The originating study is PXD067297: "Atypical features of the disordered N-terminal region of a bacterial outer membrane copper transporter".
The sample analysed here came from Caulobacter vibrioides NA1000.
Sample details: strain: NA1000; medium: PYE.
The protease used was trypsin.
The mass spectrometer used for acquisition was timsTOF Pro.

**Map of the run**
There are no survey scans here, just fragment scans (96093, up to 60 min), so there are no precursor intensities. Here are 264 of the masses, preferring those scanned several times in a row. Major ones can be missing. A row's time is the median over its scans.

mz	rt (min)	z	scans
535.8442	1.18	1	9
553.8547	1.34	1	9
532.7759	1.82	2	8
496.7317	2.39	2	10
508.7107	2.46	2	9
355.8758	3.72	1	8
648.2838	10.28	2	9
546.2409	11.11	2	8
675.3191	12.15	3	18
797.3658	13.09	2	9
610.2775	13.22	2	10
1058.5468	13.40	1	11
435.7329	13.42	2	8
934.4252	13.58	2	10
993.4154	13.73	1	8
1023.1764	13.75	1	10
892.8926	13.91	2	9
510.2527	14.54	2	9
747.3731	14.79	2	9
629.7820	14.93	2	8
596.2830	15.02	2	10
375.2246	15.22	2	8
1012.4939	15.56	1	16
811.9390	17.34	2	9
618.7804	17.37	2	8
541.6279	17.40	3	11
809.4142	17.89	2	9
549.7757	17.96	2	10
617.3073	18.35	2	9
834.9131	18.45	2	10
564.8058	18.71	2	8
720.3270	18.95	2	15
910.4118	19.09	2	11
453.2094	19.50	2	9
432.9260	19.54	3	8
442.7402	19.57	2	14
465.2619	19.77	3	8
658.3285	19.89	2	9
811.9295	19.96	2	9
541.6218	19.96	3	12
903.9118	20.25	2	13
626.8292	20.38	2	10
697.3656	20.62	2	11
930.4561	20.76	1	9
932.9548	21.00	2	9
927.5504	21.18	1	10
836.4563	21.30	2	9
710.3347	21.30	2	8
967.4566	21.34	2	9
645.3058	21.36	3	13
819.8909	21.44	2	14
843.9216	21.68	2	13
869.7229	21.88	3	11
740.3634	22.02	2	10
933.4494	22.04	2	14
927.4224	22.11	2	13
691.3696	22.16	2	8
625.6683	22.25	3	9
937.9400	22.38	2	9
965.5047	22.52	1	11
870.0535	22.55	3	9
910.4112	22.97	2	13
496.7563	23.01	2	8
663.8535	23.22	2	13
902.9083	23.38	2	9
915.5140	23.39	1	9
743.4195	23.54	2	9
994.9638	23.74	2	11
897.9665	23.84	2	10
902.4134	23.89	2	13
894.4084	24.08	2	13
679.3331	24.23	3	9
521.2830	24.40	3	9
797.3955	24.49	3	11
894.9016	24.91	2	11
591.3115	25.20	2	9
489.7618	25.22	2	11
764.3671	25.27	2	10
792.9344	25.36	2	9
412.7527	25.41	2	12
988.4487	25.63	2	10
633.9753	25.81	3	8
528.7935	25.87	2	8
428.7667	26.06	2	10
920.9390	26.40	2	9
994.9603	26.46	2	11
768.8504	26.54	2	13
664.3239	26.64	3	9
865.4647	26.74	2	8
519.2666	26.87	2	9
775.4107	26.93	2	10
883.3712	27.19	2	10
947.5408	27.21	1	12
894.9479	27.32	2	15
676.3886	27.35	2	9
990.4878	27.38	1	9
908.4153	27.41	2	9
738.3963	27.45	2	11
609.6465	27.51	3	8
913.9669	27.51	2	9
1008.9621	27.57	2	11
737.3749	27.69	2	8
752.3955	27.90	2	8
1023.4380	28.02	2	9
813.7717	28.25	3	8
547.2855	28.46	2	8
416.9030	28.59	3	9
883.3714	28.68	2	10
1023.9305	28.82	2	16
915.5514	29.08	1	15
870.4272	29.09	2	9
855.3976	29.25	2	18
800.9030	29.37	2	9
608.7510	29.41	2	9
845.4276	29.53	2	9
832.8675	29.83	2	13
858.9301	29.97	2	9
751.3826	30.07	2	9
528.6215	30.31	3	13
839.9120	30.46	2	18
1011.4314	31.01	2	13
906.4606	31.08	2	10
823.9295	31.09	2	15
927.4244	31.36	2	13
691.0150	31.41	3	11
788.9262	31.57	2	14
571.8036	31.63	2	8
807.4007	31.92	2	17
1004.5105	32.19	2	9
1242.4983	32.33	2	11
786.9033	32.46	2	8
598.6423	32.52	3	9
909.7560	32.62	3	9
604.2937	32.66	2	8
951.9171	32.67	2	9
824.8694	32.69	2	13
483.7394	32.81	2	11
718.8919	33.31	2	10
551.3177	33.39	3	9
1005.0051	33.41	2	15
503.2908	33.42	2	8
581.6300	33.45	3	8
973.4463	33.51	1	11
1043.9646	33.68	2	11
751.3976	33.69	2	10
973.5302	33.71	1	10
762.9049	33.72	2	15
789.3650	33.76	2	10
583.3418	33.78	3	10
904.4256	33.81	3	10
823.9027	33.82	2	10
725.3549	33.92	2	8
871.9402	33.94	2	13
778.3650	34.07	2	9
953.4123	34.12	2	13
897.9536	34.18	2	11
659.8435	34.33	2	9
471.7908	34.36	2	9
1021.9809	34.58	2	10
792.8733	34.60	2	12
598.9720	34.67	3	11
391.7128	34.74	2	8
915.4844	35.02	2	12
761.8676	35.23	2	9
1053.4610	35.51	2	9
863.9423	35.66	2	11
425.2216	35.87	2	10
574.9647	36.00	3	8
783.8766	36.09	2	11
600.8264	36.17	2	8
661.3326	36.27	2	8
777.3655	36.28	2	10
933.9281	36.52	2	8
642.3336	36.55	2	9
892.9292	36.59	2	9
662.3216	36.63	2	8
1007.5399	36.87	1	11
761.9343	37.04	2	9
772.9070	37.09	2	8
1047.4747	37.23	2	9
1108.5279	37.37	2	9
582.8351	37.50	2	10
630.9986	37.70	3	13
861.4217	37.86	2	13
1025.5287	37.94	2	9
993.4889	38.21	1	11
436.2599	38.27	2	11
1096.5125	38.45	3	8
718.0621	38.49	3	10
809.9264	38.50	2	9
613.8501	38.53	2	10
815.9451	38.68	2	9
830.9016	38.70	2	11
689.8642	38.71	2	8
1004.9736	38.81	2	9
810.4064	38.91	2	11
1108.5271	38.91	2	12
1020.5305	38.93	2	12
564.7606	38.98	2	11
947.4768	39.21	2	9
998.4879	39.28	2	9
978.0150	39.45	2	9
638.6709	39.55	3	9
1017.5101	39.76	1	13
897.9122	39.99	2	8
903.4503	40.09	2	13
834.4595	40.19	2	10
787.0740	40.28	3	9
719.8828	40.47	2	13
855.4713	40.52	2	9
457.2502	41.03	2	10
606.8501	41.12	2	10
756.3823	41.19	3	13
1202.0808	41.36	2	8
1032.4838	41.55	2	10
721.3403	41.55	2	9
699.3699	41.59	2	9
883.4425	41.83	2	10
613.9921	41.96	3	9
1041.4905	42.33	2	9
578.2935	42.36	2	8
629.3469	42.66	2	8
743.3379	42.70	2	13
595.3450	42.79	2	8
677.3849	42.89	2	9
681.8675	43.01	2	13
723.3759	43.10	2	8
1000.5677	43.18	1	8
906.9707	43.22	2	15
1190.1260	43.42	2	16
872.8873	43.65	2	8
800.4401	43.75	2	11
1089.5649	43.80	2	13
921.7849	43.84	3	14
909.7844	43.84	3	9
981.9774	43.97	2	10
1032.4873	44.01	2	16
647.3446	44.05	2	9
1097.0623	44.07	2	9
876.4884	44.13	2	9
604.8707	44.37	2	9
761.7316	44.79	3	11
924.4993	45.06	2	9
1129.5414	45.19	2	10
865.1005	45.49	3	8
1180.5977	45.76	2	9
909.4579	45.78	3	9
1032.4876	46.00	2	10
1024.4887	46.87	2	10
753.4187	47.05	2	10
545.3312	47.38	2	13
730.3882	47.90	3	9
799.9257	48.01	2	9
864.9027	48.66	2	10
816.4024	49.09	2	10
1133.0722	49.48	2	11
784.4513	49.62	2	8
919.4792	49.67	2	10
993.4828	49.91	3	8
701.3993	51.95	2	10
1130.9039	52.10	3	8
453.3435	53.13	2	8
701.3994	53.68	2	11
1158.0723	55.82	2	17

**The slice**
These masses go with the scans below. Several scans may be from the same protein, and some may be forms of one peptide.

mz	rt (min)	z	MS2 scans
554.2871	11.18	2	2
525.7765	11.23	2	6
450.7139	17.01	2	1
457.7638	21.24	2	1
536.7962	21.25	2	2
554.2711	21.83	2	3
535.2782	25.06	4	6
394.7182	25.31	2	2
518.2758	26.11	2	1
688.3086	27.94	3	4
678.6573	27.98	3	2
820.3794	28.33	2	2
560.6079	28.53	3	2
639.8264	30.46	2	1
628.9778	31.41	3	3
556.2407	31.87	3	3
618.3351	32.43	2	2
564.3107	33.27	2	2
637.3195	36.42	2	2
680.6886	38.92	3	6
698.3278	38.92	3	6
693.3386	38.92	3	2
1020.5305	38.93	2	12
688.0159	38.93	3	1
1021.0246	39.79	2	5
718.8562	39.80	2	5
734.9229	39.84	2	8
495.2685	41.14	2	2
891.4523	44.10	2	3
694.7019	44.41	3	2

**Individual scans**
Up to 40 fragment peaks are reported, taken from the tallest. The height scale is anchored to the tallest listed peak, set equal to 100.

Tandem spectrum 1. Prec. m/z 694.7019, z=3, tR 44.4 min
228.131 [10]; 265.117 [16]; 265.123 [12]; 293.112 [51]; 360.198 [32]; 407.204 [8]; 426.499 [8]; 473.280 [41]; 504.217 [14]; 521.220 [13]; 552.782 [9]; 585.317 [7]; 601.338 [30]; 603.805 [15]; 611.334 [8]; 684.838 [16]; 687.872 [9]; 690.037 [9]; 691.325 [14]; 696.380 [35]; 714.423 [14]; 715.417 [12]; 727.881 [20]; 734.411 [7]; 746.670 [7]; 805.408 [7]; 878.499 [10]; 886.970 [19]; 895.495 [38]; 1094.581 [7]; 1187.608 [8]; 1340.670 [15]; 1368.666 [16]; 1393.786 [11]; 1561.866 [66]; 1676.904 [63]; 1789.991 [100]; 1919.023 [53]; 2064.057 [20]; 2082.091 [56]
Annotation:
360.198,y3 +NAR
473.280,y4 +I
601.338,y5 +Q
714.423,y6 +L
611.334,y10^2
696.380,y12^2 +GL
1561.866,y14 +GL
1676.904,y15 +D
1789.991,y16 +L
895.495,y16^2
1919.023,y17 +E
293.112,b2 +YE
521.220,b4 +LD
691.325,b6 +GL
552.782,b10^2
1368.666,b12 +TY
684.838,b12^2
805.408,b14^2 +LQ
687.872,y12-NH3^2
886.970,y16-NH3^2
1187.608,b11-H2O
265.117,a2
1340.670,a12
2082.091,prec
Sequence: YELDGLGLKDTYLQINAR (near certain)
Protein: TonB-dependent receptor (CCNA_00210, A0A0H3C4Q2)

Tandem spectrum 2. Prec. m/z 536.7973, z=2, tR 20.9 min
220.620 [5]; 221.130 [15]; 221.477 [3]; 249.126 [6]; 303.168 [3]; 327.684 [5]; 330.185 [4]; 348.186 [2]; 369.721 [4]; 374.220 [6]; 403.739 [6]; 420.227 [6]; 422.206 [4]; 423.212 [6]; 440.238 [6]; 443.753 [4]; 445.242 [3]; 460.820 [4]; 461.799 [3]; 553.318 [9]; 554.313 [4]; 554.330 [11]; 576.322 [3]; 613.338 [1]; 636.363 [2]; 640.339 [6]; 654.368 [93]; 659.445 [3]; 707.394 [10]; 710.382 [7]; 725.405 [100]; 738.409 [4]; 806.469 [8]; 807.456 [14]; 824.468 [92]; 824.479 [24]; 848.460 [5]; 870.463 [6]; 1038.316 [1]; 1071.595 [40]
Annotation:
440.238,y3 +H[Carbamidomethyl]AR
553.318,y4 +I
654.368,y5 +T
327.684,y5^2
725.405,y6 +A
824.468,y7 +V
249.126,b2 +TF
348.186,b3 +V
423.212,y3-NH3
636.363,y5-H2O
707.394,y6-H2O
806.469,y7-H2O
807.456,y7-NH3
403.739,y7-H2O^2
330.185,b3-H2O
221.130,a2
Sequence: TFVATIH[Carbamidomethyl]AR (likely)
Protein: TonB-dependent receptor (CCNA_00210, A0A0H3C4Q2), if the peptide is right

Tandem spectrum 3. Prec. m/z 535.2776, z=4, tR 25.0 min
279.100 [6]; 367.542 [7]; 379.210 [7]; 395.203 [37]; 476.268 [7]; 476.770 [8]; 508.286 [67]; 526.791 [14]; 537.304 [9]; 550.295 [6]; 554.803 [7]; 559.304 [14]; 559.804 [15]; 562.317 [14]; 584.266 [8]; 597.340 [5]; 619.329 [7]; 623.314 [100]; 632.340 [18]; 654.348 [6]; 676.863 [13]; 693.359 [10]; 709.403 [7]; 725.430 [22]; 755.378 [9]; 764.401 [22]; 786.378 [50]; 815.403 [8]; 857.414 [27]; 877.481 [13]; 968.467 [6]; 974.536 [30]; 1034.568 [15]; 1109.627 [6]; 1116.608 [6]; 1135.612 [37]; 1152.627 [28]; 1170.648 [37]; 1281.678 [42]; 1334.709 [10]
Annotation:
395.203,y3 +GYR
508.286,y4 +L
623.314,y5 +D
786.378,y6 +Y
857.414,y7 +A
725.430,b6
476.268,b8^2 +PE
526.791,b9^2 +T
1281.678,b11 +TQ
676.863,b12^2 +A
1034.568,b9-H2O
1135.612,b10-H2O
632.340,b11-H2O^2
1334.709,b12-H2O
279.100,internal-YD
476.770,b8^2 isotope
Sequence: KLTRPEPETTQAYDLGYR (very likely)
Protein: TonB-dependent receptor (CCNA_00210, A0A0H3C4Q2)

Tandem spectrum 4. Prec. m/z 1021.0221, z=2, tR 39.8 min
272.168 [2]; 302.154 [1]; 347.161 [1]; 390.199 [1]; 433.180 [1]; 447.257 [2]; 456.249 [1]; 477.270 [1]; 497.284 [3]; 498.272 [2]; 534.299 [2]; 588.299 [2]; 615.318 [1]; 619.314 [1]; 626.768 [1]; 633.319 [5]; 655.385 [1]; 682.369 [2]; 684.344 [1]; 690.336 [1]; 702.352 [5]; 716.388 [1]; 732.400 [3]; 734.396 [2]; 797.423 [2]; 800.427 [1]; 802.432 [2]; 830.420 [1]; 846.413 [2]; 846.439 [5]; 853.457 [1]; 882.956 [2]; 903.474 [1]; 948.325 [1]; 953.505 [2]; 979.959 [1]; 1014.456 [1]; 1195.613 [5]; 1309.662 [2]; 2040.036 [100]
Annotation: -
Sequence: unknown

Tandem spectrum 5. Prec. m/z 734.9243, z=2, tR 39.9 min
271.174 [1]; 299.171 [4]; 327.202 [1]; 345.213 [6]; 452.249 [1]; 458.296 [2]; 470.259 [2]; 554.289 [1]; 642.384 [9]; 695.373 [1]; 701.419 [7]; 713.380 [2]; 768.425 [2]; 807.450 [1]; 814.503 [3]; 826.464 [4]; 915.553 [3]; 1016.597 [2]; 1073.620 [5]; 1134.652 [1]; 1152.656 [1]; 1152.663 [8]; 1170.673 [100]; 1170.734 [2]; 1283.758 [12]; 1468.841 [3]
Annotation:
345.213,y3 +PTK
458.296,y4 +L
701.419,y7 +GSV
814.503,y8 +L
915.553,y9 +T
1016.597,y10 +T
1073.620,y11 +G
1170.673,y12 +P
1283.758,y13 +I
642.384,y13^2
299.171,b3 +ANI
554.289,b6 +PGT
768.425,b8 +TL
327.202,y3-H2O
1152.663,y12-H2O
271.174,a3
1468.841,prec
470.259,internal-PGTTL
Sequence: ANIPGTTLGSVLPTK (near certain)
Protein: TonB-dependent receptor (CCNA_00210, A0A0H3C4Q2)

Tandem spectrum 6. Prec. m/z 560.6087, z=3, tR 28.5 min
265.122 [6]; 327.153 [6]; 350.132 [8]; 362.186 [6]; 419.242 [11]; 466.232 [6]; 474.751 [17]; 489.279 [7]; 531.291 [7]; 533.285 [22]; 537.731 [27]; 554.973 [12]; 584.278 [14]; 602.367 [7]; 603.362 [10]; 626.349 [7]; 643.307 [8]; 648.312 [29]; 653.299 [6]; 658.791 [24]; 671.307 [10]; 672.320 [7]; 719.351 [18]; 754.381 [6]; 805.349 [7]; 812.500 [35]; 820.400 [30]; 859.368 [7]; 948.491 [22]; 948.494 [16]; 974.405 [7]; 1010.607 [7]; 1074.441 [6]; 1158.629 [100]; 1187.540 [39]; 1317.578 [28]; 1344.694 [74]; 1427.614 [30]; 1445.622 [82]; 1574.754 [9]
Annotation:
419.242,y3 +IMR
533.285,y5 +GG
648.312,y6 +D
719.351,y7 +A
820.400,y8 +T
948.494,y9 +K
474.751,y9^2
531.291,y10^2 +I
1158.629,y11 +P
1344.694,y13 +GE
754.381,y14^2 +Y
466.232,y9-NH3^2
350.132,internal-YGE
626.349,internal-PIKTAD
Sequence: DGYGEPIKTADGGIMR (near certain)
Protein: TonB-dependent receptor (CCNA_00210, A0A0H3C4Q2)
Probable co-eluting peptide: RDPTNSPTPLIQVSR [z=3] - y4 489.279, b5 584.278, b6 671.307, y7 812.500

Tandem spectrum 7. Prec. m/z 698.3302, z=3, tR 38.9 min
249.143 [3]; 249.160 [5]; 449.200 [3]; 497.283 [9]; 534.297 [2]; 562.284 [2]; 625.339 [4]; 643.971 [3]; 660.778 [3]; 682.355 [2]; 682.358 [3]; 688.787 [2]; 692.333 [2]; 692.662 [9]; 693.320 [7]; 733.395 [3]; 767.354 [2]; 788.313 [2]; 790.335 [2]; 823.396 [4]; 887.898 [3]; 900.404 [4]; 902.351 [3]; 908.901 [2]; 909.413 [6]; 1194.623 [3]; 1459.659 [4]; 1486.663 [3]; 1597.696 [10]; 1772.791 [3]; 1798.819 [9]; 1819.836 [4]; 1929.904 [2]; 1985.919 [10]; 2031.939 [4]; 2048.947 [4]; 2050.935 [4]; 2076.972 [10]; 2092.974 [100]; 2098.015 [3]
Annotation: -
Sequence: no confident match

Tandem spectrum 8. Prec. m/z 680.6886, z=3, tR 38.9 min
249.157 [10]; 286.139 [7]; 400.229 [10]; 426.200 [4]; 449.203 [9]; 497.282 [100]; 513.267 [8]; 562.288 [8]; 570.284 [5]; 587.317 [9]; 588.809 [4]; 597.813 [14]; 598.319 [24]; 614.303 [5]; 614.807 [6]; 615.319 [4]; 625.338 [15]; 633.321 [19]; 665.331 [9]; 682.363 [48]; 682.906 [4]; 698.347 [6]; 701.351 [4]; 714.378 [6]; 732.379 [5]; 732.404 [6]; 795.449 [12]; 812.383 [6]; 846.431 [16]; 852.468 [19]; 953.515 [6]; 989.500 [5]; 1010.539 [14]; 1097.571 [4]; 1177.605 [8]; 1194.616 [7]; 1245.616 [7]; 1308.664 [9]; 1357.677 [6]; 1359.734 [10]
Annotation:
400.229,y4
497.282,y5 +P
625.338,y6 +Q
682.363,y7 +G
795.449,y8 +L
852.468,y9 +G
953.515,y10 +T
1010.539,y11 +G
1097.571,y12 +S
1194.616,y13 +P
597.813,y13^2
1308.664,y14 +N
449.203,b4
562.288,b5 +L
633.321,b6 +A
732.404,b7 +V
846.431,b8 +N
1245.616,b13
665.331,y7-NH3
1177.605,y13-NH3
588.809,y13-H2O^2
615.319,b6-H2O
714.378,b7-H2O
249.157,a2
286.139,internal-LGD
513.267,internal-PSGTGL
Sequence: YLGDLAVNPSGTGLGQPGAPR (near certain)
Protein: TonB-dependent receptor (CCNA_00210, A0A0H3C4Q2)

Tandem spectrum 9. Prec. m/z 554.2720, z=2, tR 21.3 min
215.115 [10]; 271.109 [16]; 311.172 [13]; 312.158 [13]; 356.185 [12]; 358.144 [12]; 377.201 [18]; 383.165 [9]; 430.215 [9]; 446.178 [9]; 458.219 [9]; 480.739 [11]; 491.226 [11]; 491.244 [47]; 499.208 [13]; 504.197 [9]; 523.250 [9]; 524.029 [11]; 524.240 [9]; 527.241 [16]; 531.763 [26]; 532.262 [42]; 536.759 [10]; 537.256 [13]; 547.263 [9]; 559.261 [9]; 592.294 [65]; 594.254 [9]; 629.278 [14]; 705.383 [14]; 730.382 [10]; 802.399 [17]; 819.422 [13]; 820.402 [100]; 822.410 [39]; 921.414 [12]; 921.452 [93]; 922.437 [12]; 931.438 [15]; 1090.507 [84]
Annotation:
377.201,y3 +TEK
491.244,y4 +N
592.294,y5 +T
705.383,y6 +L
820.402,y7 +N[Deamidated]
921.452,y8 +T
802.399,y7-H2O
Sequence: WTN[Deamidated]LTNTEK (near certain)
Protein: TonB-dependent receptor (CCNA_00210, A0A0H3C4Q2)

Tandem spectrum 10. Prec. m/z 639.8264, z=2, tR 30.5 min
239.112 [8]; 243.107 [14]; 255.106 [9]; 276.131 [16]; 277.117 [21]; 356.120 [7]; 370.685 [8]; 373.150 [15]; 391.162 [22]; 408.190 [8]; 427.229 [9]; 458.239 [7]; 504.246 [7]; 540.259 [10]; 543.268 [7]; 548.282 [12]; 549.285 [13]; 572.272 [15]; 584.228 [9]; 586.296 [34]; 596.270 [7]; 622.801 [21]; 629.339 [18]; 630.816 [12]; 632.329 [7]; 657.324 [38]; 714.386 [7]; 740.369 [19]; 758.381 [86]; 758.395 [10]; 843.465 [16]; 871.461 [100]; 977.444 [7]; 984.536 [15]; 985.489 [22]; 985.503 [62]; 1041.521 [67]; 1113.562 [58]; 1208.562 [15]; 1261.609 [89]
Annotation:
408.190,y3 +NQF
458.239,b4
586.296,b5 +Q
657.324,b6 +A
758.381,b7 +T
871.461,b8 +L
985.503,b9 +N
1113.562,b10 +Q
277.117,y2-NH3
391.162,y3-NH3
504.246,y4-NH3
255.106,b2-NH3
740.369,b7-H2O
370.685,b7-H2O^2
427.229,b8-H2O^2
548.282,b10-H2O^2
629.339,a6
843.465,a8
630.816,prec-H2O^2
243.107,internal-NQ
Sequence: DRVSQATLNQF (near certain)
Protein: TonB-dependent receptor (CCNA_00210, A0A0H3C4Q2)

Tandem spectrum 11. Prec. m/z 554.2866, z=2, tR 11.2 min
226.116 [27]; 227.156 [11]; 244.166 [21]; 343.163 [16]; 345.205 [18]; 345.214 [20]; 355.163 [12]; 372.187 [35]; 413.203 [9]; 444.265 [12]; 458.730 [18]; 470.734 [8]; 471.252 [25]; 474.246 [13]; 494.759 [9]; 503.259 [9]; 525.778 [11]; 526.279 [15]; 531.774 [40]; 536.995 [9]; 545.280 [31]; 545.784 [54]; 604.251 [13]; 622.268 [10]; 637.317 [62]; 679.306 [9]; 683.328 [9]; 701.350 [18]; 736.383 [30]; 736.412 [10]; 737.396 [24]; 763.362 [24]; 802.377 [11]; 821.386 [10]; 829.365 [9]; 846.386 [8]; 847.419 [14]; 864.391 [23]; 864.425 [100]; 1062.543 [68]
Annotation:
244.166,y2 +PK
345.214,y3 +T
637.317,y5 +YE
736.383,y6 +V
525.778,y8^2 +K[Carbamidomethyl]E
372.187,b3 +GK[Carbamidomethyl]E
471.252,b4 +V
763.362,b6 +YE
864.425,b7 +T
847.419,y7-H2O
226.116,b2-NH3
355.163,b3-NH3
846.386,b7-H2O
545.280,prec-H2O^2
545.784,prec-NH3^2
Sequence: GK[Carbamidomethyl]EVYETPK (toss-up)
Protein: TonB-dependent receptor (CCNA_00210, A0A0H3C4Q2), if the peptide is right

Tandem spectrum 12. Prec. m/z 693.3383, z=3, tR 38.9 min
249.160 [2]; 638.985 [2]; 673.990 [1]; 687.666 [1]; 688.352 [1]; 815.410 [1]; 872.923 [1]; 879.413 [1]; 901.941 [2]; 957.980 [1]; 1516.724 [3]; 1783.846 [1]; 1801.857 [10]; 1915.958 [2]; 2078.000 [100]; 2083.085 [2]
Annotation: -
Sequence: unassigned

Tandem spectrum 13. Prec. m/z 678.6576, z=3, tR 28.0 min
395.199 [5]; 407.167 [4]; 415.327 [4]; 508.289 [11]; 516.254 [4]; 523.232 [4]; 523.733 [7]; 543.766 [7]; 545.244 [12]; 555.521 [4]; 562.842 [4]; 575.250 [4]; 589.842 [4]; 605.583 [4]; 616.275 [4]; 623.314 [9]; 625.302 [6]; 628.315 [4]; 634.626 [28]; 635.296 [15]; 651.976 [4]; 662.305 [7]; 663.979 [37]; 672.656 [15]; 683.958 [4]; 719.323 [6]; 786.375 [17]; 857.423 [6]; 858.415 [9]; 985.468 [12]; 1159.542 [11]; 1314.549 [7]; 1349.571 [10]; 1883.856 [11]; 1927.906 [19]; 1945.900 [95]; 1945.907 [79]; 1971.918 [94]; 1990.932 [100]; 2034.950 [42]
Annotation:
395.199,y3 +GYR
508.289,y4 +L
623.314,y5 +D
786.375,y6 +Y
857.423,y7 +A
985.468,y8 +Q
543.766,y9^2 +T
719.323,y12^2 +PE[Cation:Al]T
1159.542,b10-H2O
616.275,b11-NH3^2
672.656,prec-H2O^3
Sequence: LTRPEPETTQAYDLGYR, carrying an aluminium ion in place of three protons (+23.958 Da) at an undetermined site (toss-up)
Protein: TonB-dependent receptor (CCNA_00210, A0A0H3C4Q2), if the peptide is right

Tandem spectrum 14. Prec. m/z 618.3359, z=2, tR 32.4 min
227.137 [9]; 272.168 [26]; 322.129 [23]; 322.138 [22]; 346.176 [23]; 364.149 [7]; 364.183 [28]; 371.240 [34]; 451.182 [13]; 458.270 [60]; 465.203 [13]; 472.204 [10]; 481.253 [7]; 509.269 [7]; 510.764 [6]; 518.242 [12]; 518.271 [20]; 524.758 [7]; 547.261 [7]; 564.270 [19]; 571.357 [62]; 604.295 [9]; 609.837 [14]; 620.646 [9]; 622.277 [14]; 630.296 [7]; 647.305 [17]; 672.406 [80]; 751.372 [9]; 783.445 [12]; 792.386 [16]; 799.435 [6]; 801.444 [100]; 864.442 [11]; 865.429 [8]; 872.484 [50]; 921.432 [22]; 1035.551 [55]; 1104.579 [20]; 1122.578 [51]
Annotation:
272.168,y2 +PR
371.240,y3 +V
458.270,y4 +S
571.357,y5 +I
672.406,y6 +T
801.444,y7 +E
872.484,y8 +A
1035.551,y9 +Y
518.271,y9^2
1122.578,y10 +S
364.183,b3 +ISY
564.270,b5 +AE
865.429,b8 +TIS
783.445,y7-H2O
509.269,y9-H2O^2
1104.579,y10-H2O
346.176,b3-H2O
647.305,b6-H2O
322.138,internal-SYA
364.149,internal-YAE
451.182,internal-SYAE
Sequence: ISYAETISVPR (near certain)
Protein: TonB-dependent receptor (CCNA_00210, A0A0H3C4Q2)

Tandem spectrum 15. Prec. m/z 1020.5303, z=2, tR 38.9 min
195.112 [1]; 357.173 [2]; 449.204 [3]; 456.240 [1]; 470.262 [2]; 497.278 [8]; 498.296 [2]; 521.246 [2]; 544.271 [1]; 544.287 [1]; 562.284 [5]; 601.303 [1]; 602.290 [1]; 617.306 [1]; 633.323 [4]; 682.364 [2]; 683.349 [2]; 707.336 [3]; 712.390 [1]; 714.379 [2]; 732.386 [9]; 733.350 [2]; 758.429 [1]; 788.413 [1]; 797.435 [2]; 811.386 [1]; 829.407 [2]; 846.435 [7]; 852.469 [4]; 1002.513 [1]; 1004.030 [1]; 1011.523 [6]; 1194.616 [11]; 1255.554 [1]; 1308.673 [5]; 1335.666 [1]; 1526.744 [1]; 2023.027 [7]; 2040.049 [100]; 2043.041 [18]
Same neutral mass as scan 8, in a different charge state and at about the same time. Shared peaks include that scan's b5, b6, b8, y5, y7, y9, y13 and y14.
Annotation:
497.278,y5
682.364,y7 +GQ
852.469,y9 +GL
1194.616,y13
1308.673,y14 +N
449.204,b4
562.284,b5 +L
633.323,b6 +A
732.386,b7 +V
846.435,b8 +N
544.271,b5-H2O
714.379,b7-H2O
829.407,b8-NH3
1526.744,b16-NH3
1011.523,prec-H2O^2
2040.049,prec
Sequence: YLGDLAVNPSGTGLGQPGAPR (very likely)
Protein: TonB-dependent receptor (CCNA_00210, A0A0H3C4Q2)

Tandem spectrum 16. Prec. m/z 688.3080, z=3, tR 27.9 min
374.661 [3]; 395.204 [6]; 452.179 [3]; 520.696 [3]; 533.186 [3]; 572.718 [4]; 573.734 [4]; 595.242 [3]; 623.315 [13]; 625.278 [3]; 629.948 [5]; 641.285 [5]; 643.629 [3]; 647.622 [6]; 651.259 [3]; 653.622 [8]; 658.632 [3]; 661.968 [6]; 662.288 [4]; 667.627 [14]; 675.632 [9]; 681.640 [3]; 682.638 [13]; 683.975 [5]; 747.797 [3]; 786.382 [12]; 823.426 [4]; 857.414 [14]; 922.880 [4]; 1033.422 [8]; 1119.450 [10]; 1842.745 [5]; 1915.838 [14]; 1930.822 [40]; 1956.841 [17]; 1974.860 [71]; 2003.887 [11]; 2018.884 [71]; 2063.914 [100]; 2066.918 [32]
Annotation:
395.204,y3 +GYR
623.315,y5 +DL
786.382,y6 +Y
857.414,y7 +A
595.242,b10-NH3^2
682.638,prec-NH3^3
Sequence: LTRPEPETTQAYDLGYR plus an iron(III) ion in place of three protons (+52.911 Da), site not determined (toss-up)
Protein: TonB-dependent receptor (CCNA_00210, A0A0H3C4Q2), if the peptide is right

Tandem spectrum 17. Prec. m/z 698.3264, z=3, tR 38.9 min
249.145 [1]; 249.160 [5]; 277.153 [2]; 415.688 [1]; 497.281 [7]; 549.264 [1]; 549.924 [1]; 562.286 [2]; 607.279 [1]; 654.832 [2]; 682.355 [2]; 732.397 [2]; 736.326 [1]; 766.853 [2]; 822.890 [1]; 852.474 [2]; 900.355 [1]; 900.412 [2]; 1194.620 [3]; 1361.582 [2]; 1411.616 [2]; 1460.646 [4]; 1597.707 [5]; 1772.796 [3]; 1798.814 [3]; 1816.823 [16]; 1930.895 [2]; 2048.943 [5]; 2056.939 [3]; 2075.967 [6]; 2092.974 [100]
Annotation: -
Sequence: unassigned

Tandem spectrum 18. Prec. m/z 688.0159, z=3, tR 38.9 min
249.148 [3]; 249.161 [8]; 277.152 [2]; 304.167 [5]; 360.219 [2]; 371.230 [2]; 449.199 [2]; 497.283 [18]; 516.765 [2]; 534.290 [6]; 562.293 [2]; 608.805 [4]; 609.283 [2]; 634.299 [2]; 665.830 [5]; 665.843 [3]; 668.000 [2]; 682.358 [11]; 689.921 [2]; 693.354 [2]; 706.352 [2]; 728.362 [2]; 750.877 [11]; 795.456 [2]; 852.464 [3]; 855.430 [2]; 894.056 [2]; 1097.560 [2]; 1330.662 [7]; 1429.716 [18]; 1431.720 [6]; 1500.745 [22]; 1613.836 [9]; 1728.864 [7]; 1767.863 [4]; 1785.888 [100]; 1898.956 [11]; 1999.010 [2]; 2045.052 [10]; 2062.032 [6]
Annotation: -
Sequence: no peptide assigned

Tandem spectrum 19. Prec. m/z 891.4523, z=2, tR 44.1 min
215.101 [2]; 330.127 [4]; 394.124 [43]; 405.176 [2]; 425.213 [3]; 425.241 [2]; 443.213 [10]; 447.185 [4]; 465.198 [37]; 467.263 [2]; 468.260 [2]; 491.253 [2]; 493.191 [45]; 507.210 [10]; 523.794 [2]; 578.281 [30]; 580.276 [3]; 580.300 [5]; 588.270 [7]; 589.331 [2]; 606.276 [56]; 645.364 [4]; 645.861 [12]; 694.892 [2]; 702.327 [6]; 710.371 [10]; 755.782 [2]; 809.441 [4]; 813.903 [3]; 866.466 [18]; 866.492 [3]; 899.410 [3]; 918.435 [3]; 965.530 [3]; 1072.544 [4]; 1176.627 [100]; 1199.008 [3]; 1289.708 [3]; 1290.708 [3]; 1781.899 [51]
Annotation:
710.371,y6
809.441,y7 +V
866.466,y8 +G
965.530,y9 +V
1176.627,y11 +PN
1289.708,y12 +L
645.364,y12^2
694.892,y13^2 +V
394.124,b3 +YDD
493.191,b4 +V
606.276,b5 +L
580.300,y11-NH3^2
588.270,b5-H2O
899.410,b8-NH3
465.198,a4
578.281,a5
1781.899,prec
215.101,internal-DV
330.127,internal-DDV
425.241,internal-DVLP
443.213,internal-DDVL
467.263,internal-PNVGV
1290.708,y12 isotope
Sequence: YDDVLPNVGVSYELAK (very likely)
Protein: TonB-dependent receptor (CCNA_00210, A0A0H3C4Q2)

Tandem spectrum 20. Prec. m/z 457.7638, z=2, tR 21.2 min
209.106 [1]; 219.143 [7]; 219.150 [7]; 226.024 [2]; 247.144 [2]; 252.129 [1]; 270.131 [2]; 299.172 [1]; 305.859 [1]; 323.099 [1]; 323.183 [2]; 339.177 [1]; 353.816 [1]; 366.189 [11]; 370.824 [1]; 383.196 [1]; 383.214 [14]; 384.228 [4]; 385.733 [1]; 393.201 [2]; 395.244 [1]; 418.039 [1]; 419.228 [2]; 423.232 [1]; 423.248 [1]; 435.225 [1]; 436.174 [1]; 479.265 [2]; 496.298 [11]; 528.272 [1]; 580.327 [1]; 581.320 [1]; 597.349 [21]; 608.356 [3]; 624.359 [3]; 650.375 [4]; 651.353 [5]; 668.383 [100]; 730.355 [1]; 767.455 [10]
Annotation:
383.214,y3 +HAR
496.298,y4 +I
597.349,y5 +T
668.383,y6 +A
767.455,y7 +V
384.228,y7^2
247.144,b2 +FV
419.228,b4 +AT
366.189,y3-NH3
650.375,y6-H2O
219.150,a2
423.232,internal-ATIH
Sequence: FVATIHAR (near certain)
Protein: TonB-dependent receptor (CCNA_00210, A0A0H3C4Q2)

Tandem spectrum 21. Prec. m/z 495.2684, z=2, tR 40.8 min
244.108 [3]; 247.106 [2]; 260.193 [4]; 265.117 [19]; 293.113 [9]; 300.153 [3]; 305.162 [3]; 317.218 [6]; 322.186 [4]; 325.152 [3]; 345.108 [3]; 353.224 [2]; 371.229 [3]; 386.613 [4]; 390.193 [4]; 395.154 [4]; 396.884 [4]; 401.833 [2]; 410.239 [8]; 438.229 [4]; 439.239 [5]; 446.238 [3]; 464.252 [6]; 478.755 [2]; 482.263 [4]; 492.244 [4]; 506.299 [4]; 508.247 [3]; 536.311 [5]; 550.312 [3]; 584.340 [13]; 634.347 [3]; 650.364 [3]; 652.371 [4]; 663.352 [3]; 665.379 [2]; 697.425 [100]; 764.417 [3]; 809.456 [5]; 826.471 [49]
Against scan 1, the neutral mass is about 1092.56 Da lighter. The peaks in common include scan 1's b2. Shifted by that mass: that scan's y15 to 584.340 (y6 here), y16 to 697.425 (y7 here), y17 to 826.471 (y8 here).
Annotation:
260.193,y2 +LK
317.218,y3 +G
584.340,y6 +D[Dehydrated]GL
697.425,y7 +L
826.471,y8 +E
293.113,b2 +YE
265.117,a2
325.152,internal-D[Dehydrated]GLG
Sequence: YELD[Dehydrated]GLGLK (very likely)
Protein: TonB-dependent receptor (CCNA_00210, A0A0H3C4Q2)

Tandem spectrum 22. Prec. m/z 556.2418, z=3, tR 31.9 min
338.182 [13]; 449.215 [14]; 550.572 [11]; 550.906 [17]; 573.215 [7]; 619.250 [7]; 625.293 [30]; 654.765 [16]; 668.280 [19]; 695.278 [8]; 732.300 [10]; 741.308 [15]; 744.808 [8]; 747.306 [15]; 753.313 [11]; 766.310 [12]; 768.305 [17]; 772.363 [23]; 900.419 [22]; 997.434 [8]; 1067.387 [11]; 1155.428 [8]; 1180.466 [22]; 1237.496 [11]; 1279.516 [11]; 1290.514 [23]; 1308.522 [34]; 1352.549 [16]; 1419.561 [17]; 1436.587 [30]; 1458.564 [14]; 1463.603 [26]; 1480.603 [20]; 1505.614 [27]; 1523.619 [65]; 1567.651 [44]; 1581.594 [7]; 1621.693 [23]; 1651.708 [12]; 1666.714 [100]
Annotation: -
Sequence: none found

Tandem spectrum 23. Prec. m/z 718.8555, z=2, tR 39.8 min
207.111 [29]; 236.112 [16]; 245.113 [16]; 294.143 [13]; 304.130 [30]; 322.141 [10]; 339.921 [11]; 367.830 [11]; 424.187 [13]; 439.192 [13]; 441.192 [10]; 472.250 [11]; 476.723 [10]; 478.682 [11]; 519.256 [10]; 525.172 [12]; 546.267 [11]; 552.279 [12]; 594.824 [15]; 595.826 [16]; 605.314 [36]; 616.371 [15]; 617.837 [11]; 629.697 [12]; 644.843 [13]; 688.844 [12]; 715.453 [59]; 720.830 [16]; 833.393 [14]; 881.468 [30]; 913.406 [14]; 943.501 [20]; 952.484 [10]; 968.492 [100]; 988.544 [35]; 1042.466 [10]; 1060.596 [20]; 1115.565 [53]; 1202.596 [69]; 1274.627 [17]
Annotation:
605.314,y5
881.468,y7 +YI
968.492,y8 +S
1115.565,y9 +F
1202.596,y10 +S
322.141,b3 +YAS
304.130,b3-H2O
207.111,a2
294.143,a3
Sequence: YASFSYIDTELK (very likely)
Protein: TonB-dependent receptor (CCNA_00210, A0A0H3C4Q2)

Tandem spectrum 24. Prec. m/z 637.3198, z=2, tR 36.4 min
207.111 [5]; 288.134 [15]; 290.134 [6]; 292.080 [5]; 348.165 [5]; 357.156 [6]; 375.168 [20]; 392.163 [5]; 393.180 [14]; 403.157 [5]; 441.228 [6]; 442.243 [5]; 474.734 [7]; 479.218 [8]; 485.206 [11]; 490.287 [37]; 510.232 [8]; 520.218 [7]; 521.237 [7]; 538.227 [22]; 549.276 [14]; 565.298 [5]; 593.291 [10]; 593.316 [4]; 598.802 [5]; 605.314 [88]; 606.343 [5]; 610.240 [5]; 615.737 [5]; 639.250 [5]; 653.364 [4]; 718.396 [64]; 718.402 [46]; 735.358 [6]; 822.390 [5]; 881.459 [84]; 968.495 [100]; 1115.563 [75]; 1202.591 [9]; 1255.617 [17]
Relative to scan 23, this peptide measures about 163.07 Da lighter. Shared peaks include scan 23's y5, y7, y8, y9 and y10.
Annotation:
490.287,y4
605.314,y5 +D
718.396,y6 +I
881.459,y7 +Y
441.228,y7^2
968.495,y8 +S
1115.563,y9 +F
1202.591,y10 +S
393.180,b4
549.276,y9-H2O^2
593.291,y10-NH3^2
288.134,b3-H2O
375.168,b4-H2O
538.227,b5-H2O
485.206,internal-SFSY
Sequence: ASFSYIDTELK (near certain)
Protein: TonB-dependent receptor (CCNA_00210, A0A0H3C4Q2)

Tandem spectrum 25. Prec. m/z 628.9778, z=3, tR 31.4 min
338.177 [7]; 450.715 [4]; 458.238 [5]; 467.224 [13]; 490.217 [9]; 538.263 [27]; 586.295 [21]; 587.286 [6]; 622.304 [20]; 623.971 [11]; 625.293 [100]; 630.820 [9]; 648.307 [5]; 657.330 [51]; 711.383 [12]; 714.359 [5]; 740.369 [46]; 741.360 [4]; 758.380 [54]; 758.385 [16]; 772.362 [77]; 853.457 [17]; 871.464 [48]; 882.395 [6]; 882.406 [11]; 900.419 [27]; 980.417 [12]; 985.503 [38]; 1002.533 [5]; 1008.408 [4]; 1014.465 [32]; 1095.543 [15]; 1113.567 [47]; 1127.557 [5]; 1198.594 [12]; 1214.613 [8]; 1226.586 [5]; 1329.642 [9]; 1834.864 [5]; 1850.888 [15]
Compared with scan 10, this peptide measures about 606.27 Da heavier. The peaks in common include scan 10's b4, b5, b6, b7, b8, b9 and b10. Moved by the same mass: that scan's y3 to 1014.465 (y8 here).
Annotation:
338.177,y2 +YR
467.224,y3 +E
538.263,y4 +A
625.293,y5 +S
772.362,y6 +F
900.419,y7 +Q
450.715,y7^2
1014.465,y8 +N
1127.557,y9 +L
714.359,y12^2 +QAT
458.238,b4
586.295,b5 +Q
657.330,b6 +A
758.380,b7 +T
871.464,b8 +L
985.503,b9 +N
1113.567,b10 +Q
630.820,b11^2 +F
882.406,y7-H2O
740.369,b7-H2O
741.360,b7-NH3
853.457,b8-H2O
1095.543,b10-H2O
622.304,b11-NH3^2
1329.642,b12-H2O
Sequence: DRVSQATLNQFSAEYR (near certain)
Protein: TonB-dependent receptor (CCNA_00210, A0A0H3C4Q2)

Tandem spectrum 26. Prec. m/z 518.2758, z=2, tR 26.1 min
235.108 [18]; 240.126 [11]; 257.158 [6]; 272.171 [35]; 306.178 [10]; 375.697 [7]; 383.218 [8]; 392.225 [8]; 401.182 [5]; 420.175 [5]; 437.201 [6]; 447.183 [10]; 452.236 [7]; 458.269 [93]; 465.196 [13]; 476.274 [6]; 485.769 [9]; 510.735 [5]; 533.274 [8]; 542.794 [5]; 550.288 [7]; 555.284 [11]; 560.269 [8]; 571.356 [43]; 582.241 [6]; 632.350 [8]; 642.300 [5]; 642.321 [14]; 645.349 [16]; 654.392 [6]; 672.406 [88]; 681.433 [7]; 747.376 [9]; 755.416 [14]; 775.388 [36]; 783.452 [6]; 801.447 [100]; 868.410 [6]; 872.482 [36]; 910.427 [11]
Against scan 14, the neutral mass is about 200.12 Da lighter. Shared peaks include that scan's y2, y4, y5, y6, y7 and y8.
Annotation:
272.171,y2 +PR
458.269,y4 +SV
571.356,y5 +I
672.406,y6 +T
801.447,y7 +E
872.482,y8 +A
235.108,b2 +YA
465.196,b4 +ET
654.392,y6-H2O
392.225,y7-H2O^2
447.183,b4-H2O
560.269,b5-H2O
437.201,a4
Sequence: YAETISVPR (near certain)
Protein: TonB-dependent receptor (CCNA_00210, A0A0H3C4Q2)

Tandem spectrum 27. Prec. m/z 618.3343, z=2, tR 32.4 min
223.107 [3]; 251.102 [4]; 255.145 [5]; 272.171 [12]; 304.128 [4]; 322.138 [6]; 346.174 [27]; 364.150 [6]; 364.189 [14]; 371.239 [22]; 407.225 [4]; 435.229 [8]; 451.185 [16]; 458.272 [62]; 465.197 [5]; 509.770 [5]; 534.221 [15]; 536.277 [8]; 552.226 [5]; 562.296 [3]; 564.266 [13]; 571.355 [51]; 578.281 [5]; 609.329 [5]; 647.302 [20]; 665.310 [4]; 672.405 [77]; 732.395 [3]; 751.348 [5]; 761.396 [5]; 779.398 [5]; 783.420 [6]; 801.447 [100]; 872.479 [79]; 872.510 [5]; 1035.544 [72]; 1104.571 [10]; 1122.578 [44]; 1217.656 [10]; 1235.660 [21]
The same precursor as scan 14 and at about the same time. The peaks in common include scan 14's y3, y4, y5, y6, y7, y8, y9 and y10.
Annotation:
272.171,y2 +PR
371.239,y3 +V
458.272,y4 +S
571.355,y5 +I
672.405,y6 +T
801.447,y7 +E
872.479,y8 +A
1035.544,y9 +Y
1122.578,y10 +S
364.189,b3 +ISY
435.229,b4 +A
564.266,b5 +E
665.310,b6 +T
255.145,y2-NH3
509.770,y9-NH3^2
1104.571,y10-H2O
346.174,b3-H2O
647.302,b6-H2O
609.329,prec-H2O^2
1235.660,prec
223.107,internal-SY-CO
251.102,internal-SY
304.128,internal-SYA-H2O
322.138,internal-SYA
364.150,internal-YAE
451.185,internal-SYAE
465.197,internal-YAET
Sequence: ISYAETISVPR (near certain)
Protein: TonB-dependent receptor (CCNA_00210, A0A0H3C4Q2)

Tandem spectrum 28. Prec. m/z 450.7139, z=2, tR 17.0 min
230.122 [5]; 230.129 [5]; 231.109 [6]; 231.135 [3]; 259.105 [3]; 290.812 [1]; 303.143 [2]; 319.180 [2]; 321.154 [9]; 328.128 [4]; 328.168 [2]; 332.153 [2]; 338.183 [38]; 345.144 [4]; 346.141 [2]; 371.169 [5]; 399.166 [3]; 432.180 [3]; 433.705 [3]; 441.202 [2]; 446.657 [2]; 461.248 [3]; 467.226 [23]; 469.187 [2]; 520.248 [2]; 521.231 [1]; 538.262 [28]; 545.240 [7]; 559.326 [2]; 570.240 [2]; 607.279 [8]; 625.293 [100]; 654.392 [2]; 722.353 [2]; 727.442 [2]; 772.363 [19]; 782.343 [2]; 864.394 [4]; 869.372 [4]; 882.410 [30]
Relative to scan 25, this peptide measures about 984.50 Da lighter. Recurring here: scan 25's y2, y3, y4, y5 and y6.
Annotation:
338.183,y2 +YR
467.226,y3 +E
538.262,y4 +A
625.293,y5 +S
772.363,y6 +F
321.154,y2-NH3
520.248,y4-H2O
521.231,y4-NH3
607.279,y5-H2O
259.105,b2-NH3
346.141,b3-NH3
545.240,b5-H2O
Sequence: QFSAEYR (near certain)
Protein: TonB-dependent receptor (CCNA_00210, A0A0H3C4Q2)

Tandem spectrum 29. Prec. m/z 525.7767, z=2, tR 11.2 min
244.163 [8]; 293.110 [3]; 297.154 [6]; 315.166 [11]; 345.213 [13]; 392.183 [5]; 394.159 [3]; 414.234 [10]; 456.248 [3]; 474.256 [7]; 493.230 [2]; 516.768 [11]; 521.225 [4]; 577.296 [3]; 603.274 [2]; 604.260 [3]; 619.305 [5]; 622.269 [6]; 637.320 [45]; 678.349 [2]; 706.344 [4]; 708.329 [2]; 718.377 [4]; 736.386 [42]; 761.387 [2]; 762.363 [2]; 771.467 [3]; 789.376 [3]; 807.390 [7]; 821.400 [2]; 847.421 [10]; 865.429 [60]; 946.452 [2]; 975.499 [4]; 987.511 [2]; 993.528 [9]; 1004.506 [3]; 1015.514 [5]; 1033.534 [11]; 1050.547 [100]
Annotation:
244.163,y2 +PK
345.213,y3 +T
474.256,y4 +E
637.320,y5 +Y
736.386,y6 +V
865.429,y7 +E
993.528,y8 +K
315.166,b3 +GKE
414.234,b4 +V
577.296,b5 +Y
706.344,b6 +E
807.390,b7 +T
456.248,y4-H2O
619.305,y5-H2O
718.377,y6-H2O
847.421,y7-H2O
297.154,b3-H2O
789.376,b7-H2O
678.349,a6
516.768,prec-H2O^2
1050.547,prec
392.183,internal-EVY
394.159,internal-YET
493.230,internal-VYET
521.225,internal-EVYE
Sequence: GKEVYETPK (near certain)
Protein: TonB-dependent receptor (CCNA_00210, A0A0H3C4Q2)

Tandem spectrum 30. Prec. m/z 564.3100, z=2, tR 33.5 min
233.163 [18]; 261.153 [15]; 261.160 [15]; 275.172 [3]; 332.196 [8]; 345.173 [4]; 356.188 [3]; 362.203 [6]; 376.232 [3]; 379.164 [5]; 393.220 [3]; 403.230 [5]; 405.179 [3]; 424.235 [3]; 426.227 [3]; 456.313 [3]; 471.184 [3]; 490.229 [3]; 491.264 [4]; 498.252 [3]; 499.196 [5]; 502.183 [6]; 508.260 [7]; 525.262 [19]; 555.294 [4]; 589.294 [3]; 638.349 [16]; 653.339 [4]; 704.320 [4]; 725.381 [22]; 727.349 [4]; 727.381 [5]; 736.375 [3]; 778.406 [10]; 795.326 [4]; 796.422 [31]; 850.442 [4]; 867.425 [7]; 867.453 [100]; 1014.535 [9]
Annotation:
261.153,y2 +NK
362.203,y3 +T
525.262,y4 +Y
638.349,y5 +L
725.381,y6 +S
796.422,y7 +A
1014.535,y9 +FA
261.160,b2 +LF
332.196,b3 +A
403.230,b4 +A
867.453,b8
345.173,y3-NH3
778.406,y7-H2O
850.442,y8-NH3
233.163,a2
555.294,prec-H2O^2
Sequence: LFAASLYTNK (near certain)
Protein: TonB-dependent receptor (CCNA_00210, A0A0H3C4Q2)

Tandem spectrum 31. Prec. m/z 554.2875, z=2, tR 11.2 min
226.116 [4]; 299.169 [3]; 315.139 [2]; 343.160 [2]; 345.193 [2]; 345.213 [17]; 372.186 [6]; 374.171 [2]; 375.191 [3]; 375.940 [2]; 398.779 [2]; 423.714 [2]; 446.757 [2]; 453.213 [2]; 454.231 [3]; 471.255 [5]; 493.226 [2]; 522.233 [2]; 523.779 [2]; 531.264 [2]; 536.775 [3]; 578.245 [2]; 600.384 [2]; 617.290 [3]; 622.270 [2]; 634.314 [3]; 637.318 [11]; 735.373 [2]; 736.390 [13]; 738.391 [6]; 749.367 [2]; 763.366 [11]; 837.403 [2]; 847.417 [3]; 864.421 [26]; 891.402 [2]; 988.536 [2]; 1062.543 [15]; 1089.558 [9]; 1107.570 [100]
Against scan 29, this peptide measures about 57.02 Da heavier. Shared peaks include scan 29's y3, y5 and y6. Shifted by that mass: that scan's b3 to 372.186, b4 to 471.255, b5 to 634.314, b6 to 763.366, b7 to 864.421.
Annotation:
345.213,y3 +TPK
637.318,y5 +YE
736.390,y6 +V
372.186,b3 +GK[Carbamidomethyl]E
471.255,b4 +V
634.314,b5 +Y
763.366,b6 +E
864.421,b7 +T
847.417,y7-H2O
226.116,b2-NH3
454.231,b4-NH3
617.290,b5-NH3
1107.570,prec
493.226,internal-VYET
Sequence: GK[Carbamidomethyl]EVYETPK (toss-up); alternatively [Carbamidomethyl]-GKEVYETPK (long shot)
The site of the modification is ambiguous.
Protein: TonB-dependent receptor (CCNA_00210, A0A0H3C4Q2), if the peptide is right

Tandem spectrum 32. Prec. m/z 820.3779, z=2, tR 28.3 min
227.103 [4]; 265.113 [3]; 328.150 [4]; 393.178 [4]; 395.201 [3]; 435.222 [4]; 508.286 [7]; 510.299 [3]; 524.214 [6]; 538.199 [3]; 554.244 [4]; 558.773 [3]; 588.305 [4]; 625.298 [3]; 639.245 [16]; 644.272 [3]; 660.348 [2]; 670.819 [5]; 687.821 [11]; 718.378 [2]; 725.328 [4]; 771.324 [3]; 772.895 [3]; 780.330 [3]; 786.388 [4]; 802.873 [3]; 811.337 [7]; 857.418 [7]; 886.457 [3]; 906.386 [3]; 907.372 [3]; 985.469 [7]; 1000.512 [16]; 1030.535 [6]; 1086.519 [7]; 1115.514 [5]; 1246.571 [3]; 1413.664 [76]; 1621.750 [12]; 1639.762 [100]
Against scan 3, the neutral mass is about 498.34 Da lighter. Shared peaks include that scan's y3, y4, y6 and y7.
Annotation:
395.201,y3 +GYR
508.286,y4 +L
786.388,y6 +YD
857.418,y7 +A
985.469,y8 +Q
1086.519,y9 +T
1413.664,y12 +PET
227.103,b2 +PE
554.244,b5 +PET
1639.762,prec
328.150,internal-PET
Sequence: PEPETTQAYDLGYR (near certain)
Protein: TonB-dependent receptor (CCNA_00210, A0A0H3C4Q2)

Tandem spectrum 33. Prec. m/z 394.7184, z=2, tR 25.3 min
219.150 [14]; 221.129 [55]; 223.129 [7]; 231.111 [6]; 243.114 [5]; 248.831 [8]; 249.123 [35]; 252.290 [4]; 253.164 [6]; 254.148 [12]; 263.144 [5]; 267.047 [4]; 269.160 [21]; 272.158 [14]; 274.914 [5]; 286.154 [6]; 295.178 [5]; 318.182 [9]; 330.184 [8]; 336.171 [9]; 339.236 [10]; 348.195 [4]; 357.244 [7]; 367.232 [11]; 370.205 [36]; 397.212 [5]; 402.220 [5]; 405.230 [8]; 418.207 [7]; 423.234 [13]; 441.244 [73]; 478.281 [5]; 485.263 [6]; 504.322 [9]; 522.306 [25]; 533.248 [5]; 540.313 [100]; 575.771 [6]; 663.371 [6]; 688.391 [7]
Annotation:
269.160,y2 +IH
370.205,y3 +T
441.244,y4 +A
221.129,y4^2
540.313,y5 +V
249.123,b2 +TF
348.195,b3 +V
423.234,y4-H2O
522.306,y5-H2O
231.111,b2-H2O
330.184,b3-H2O
254.148,internal-VAT-H2O
272.158,internal-VAT
318.182,internal-FVA
Sequence: TFVATIH (very likely)
Protein: TonB-dependent receptor (CCNA_00210, A0A0H3C4Q2)

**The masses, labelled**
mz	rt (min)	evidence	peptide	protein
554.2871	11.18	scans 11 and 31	GK[Carbamidomethyl]EVYETPK (uncertain)	TonB-dependent receptor (A0A0H3C4Q2), if the peptide is right
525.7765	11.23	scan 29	GKEVYETPK	TonB-dependent receptor (A0A0H3C4Q2)
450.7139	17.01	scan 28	QFSAEYR	TonB-dependent receptor (A0A0H3C4Q2)
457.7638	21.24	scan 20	FVATIHAR	TonB-dependent receptor (A0A0H3C4Q2)
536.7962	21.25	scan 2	TFVATIH[Carbamidomethyl]AR (uncertain)	TonB-dependent receptor (A0A0H3C4Q2), if the peptide is right
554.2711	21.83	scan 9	WTN[Deamidated]LTNTEK	TonB-dependent receptor (A0A0H3C4Q2)
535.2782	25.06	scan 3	KLTRPEPETTQAYDLGYR	TonB-dependent receptor (A0A0H3C4Q2)
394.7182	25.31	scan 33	TFVATIH	TonB-dependent receptor (A0A0H3C4Q2)
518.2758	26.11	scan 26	YAETISVPR	TonB-dependent receptor (A0A0H3C4Q2)
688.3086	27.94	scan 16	LTRPEPETTQAYDLGYR plus an iron(III) ion in place of three protons (+52.911 Da), site not determined (only a guess)	TonB-dependent receptor (A0A0H3C4Q2), if the peptide is right
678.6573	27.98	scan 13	LTRPEPETTQAYDLGYR plus an aluminium ion in place of three protons (+23.958 Da), site not determined (only a guess)	TonB-dependent receptor (A0A0H3C4Q2), if the peptide is right
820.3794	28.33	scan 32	PEPETTQAYDLGYR	TonB-dependent receptor (A0A0H3C4Q2)
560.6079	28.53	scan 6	DGYGEPIKTADGGIMR	TonB-dependent receptor (A0A0H3C4Q2)
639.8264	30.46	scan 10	DRVSQATLNQF	TonB-dependent receptor (A0A0H3C4Q2)
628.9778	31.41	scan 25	DRVSQATLNQFSAEYR	TonB-dependent receptor (A0A0H3C4Q2)
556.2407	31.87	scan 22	unknown	-
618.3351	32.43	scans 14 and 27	ISYAETISVPR	TonB-dependent receptor (A0A0H3C4Q2)
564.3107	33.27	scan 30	LFAASLYTNK	TonB-dependent receptor (A0A0H3C4Q2)
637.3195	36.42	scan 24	ASFSYIDTELK	TonB-dependent receptor (A0A0H3C4Q2)
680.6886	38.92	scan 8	YLGDLAVNPSGTGLGQPGAPR	TonB-dependent receptor (A0A0H3C4Q2)
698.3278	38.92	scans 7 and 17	unknown	-
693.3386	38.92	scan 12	unknown	-
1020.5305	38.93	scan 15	YLGDLAVNPSGTGLGQPGAPR	TonB-dependent receptor (A0A0H3C4Q2)
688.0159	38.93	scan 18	unknown	-
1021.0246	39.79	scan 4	unknown	-
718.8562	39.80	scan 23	YASFSYIDTELK	TonB-dependent receptor (A0A0H3C4Q2)
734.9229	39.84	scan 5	ANIPGTTLGSVLPTK	TonB-dependent receptor (A0A0H3C4Q2)
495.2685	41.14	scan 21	YELD[Dehydrated]GLGLK	TonB-dependent receptor (A0A0H3C4Q2)
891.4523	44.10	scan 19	YDDVLPNVGVSYELAK	TonB-dependent receptor (A0A0H3C4Q2)
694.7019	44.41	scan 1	YELDGLGLKDTYLQINAR	TonB-dependent receptor (A0A0H3C4Q2)

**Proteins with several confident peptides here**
- Scans 1, 3, 5, 6, 8, 9, 10, 14, 15, 19, 20, 21, 23, 24, 25, 26, 27, 28, 29, 30, 32 and 33: 20 peptides of TonB-dependent receptor (CCNA_00210, A0A0H3C4Q2). These scans cover residues 439-454, 457-472, 549-564, 570-580, 588-605, 612-621, 665-700, 728-736, 749-766 and 773-802 of its 803 residues. Scans 2, 11, 13, 16 and 31 may belong here too.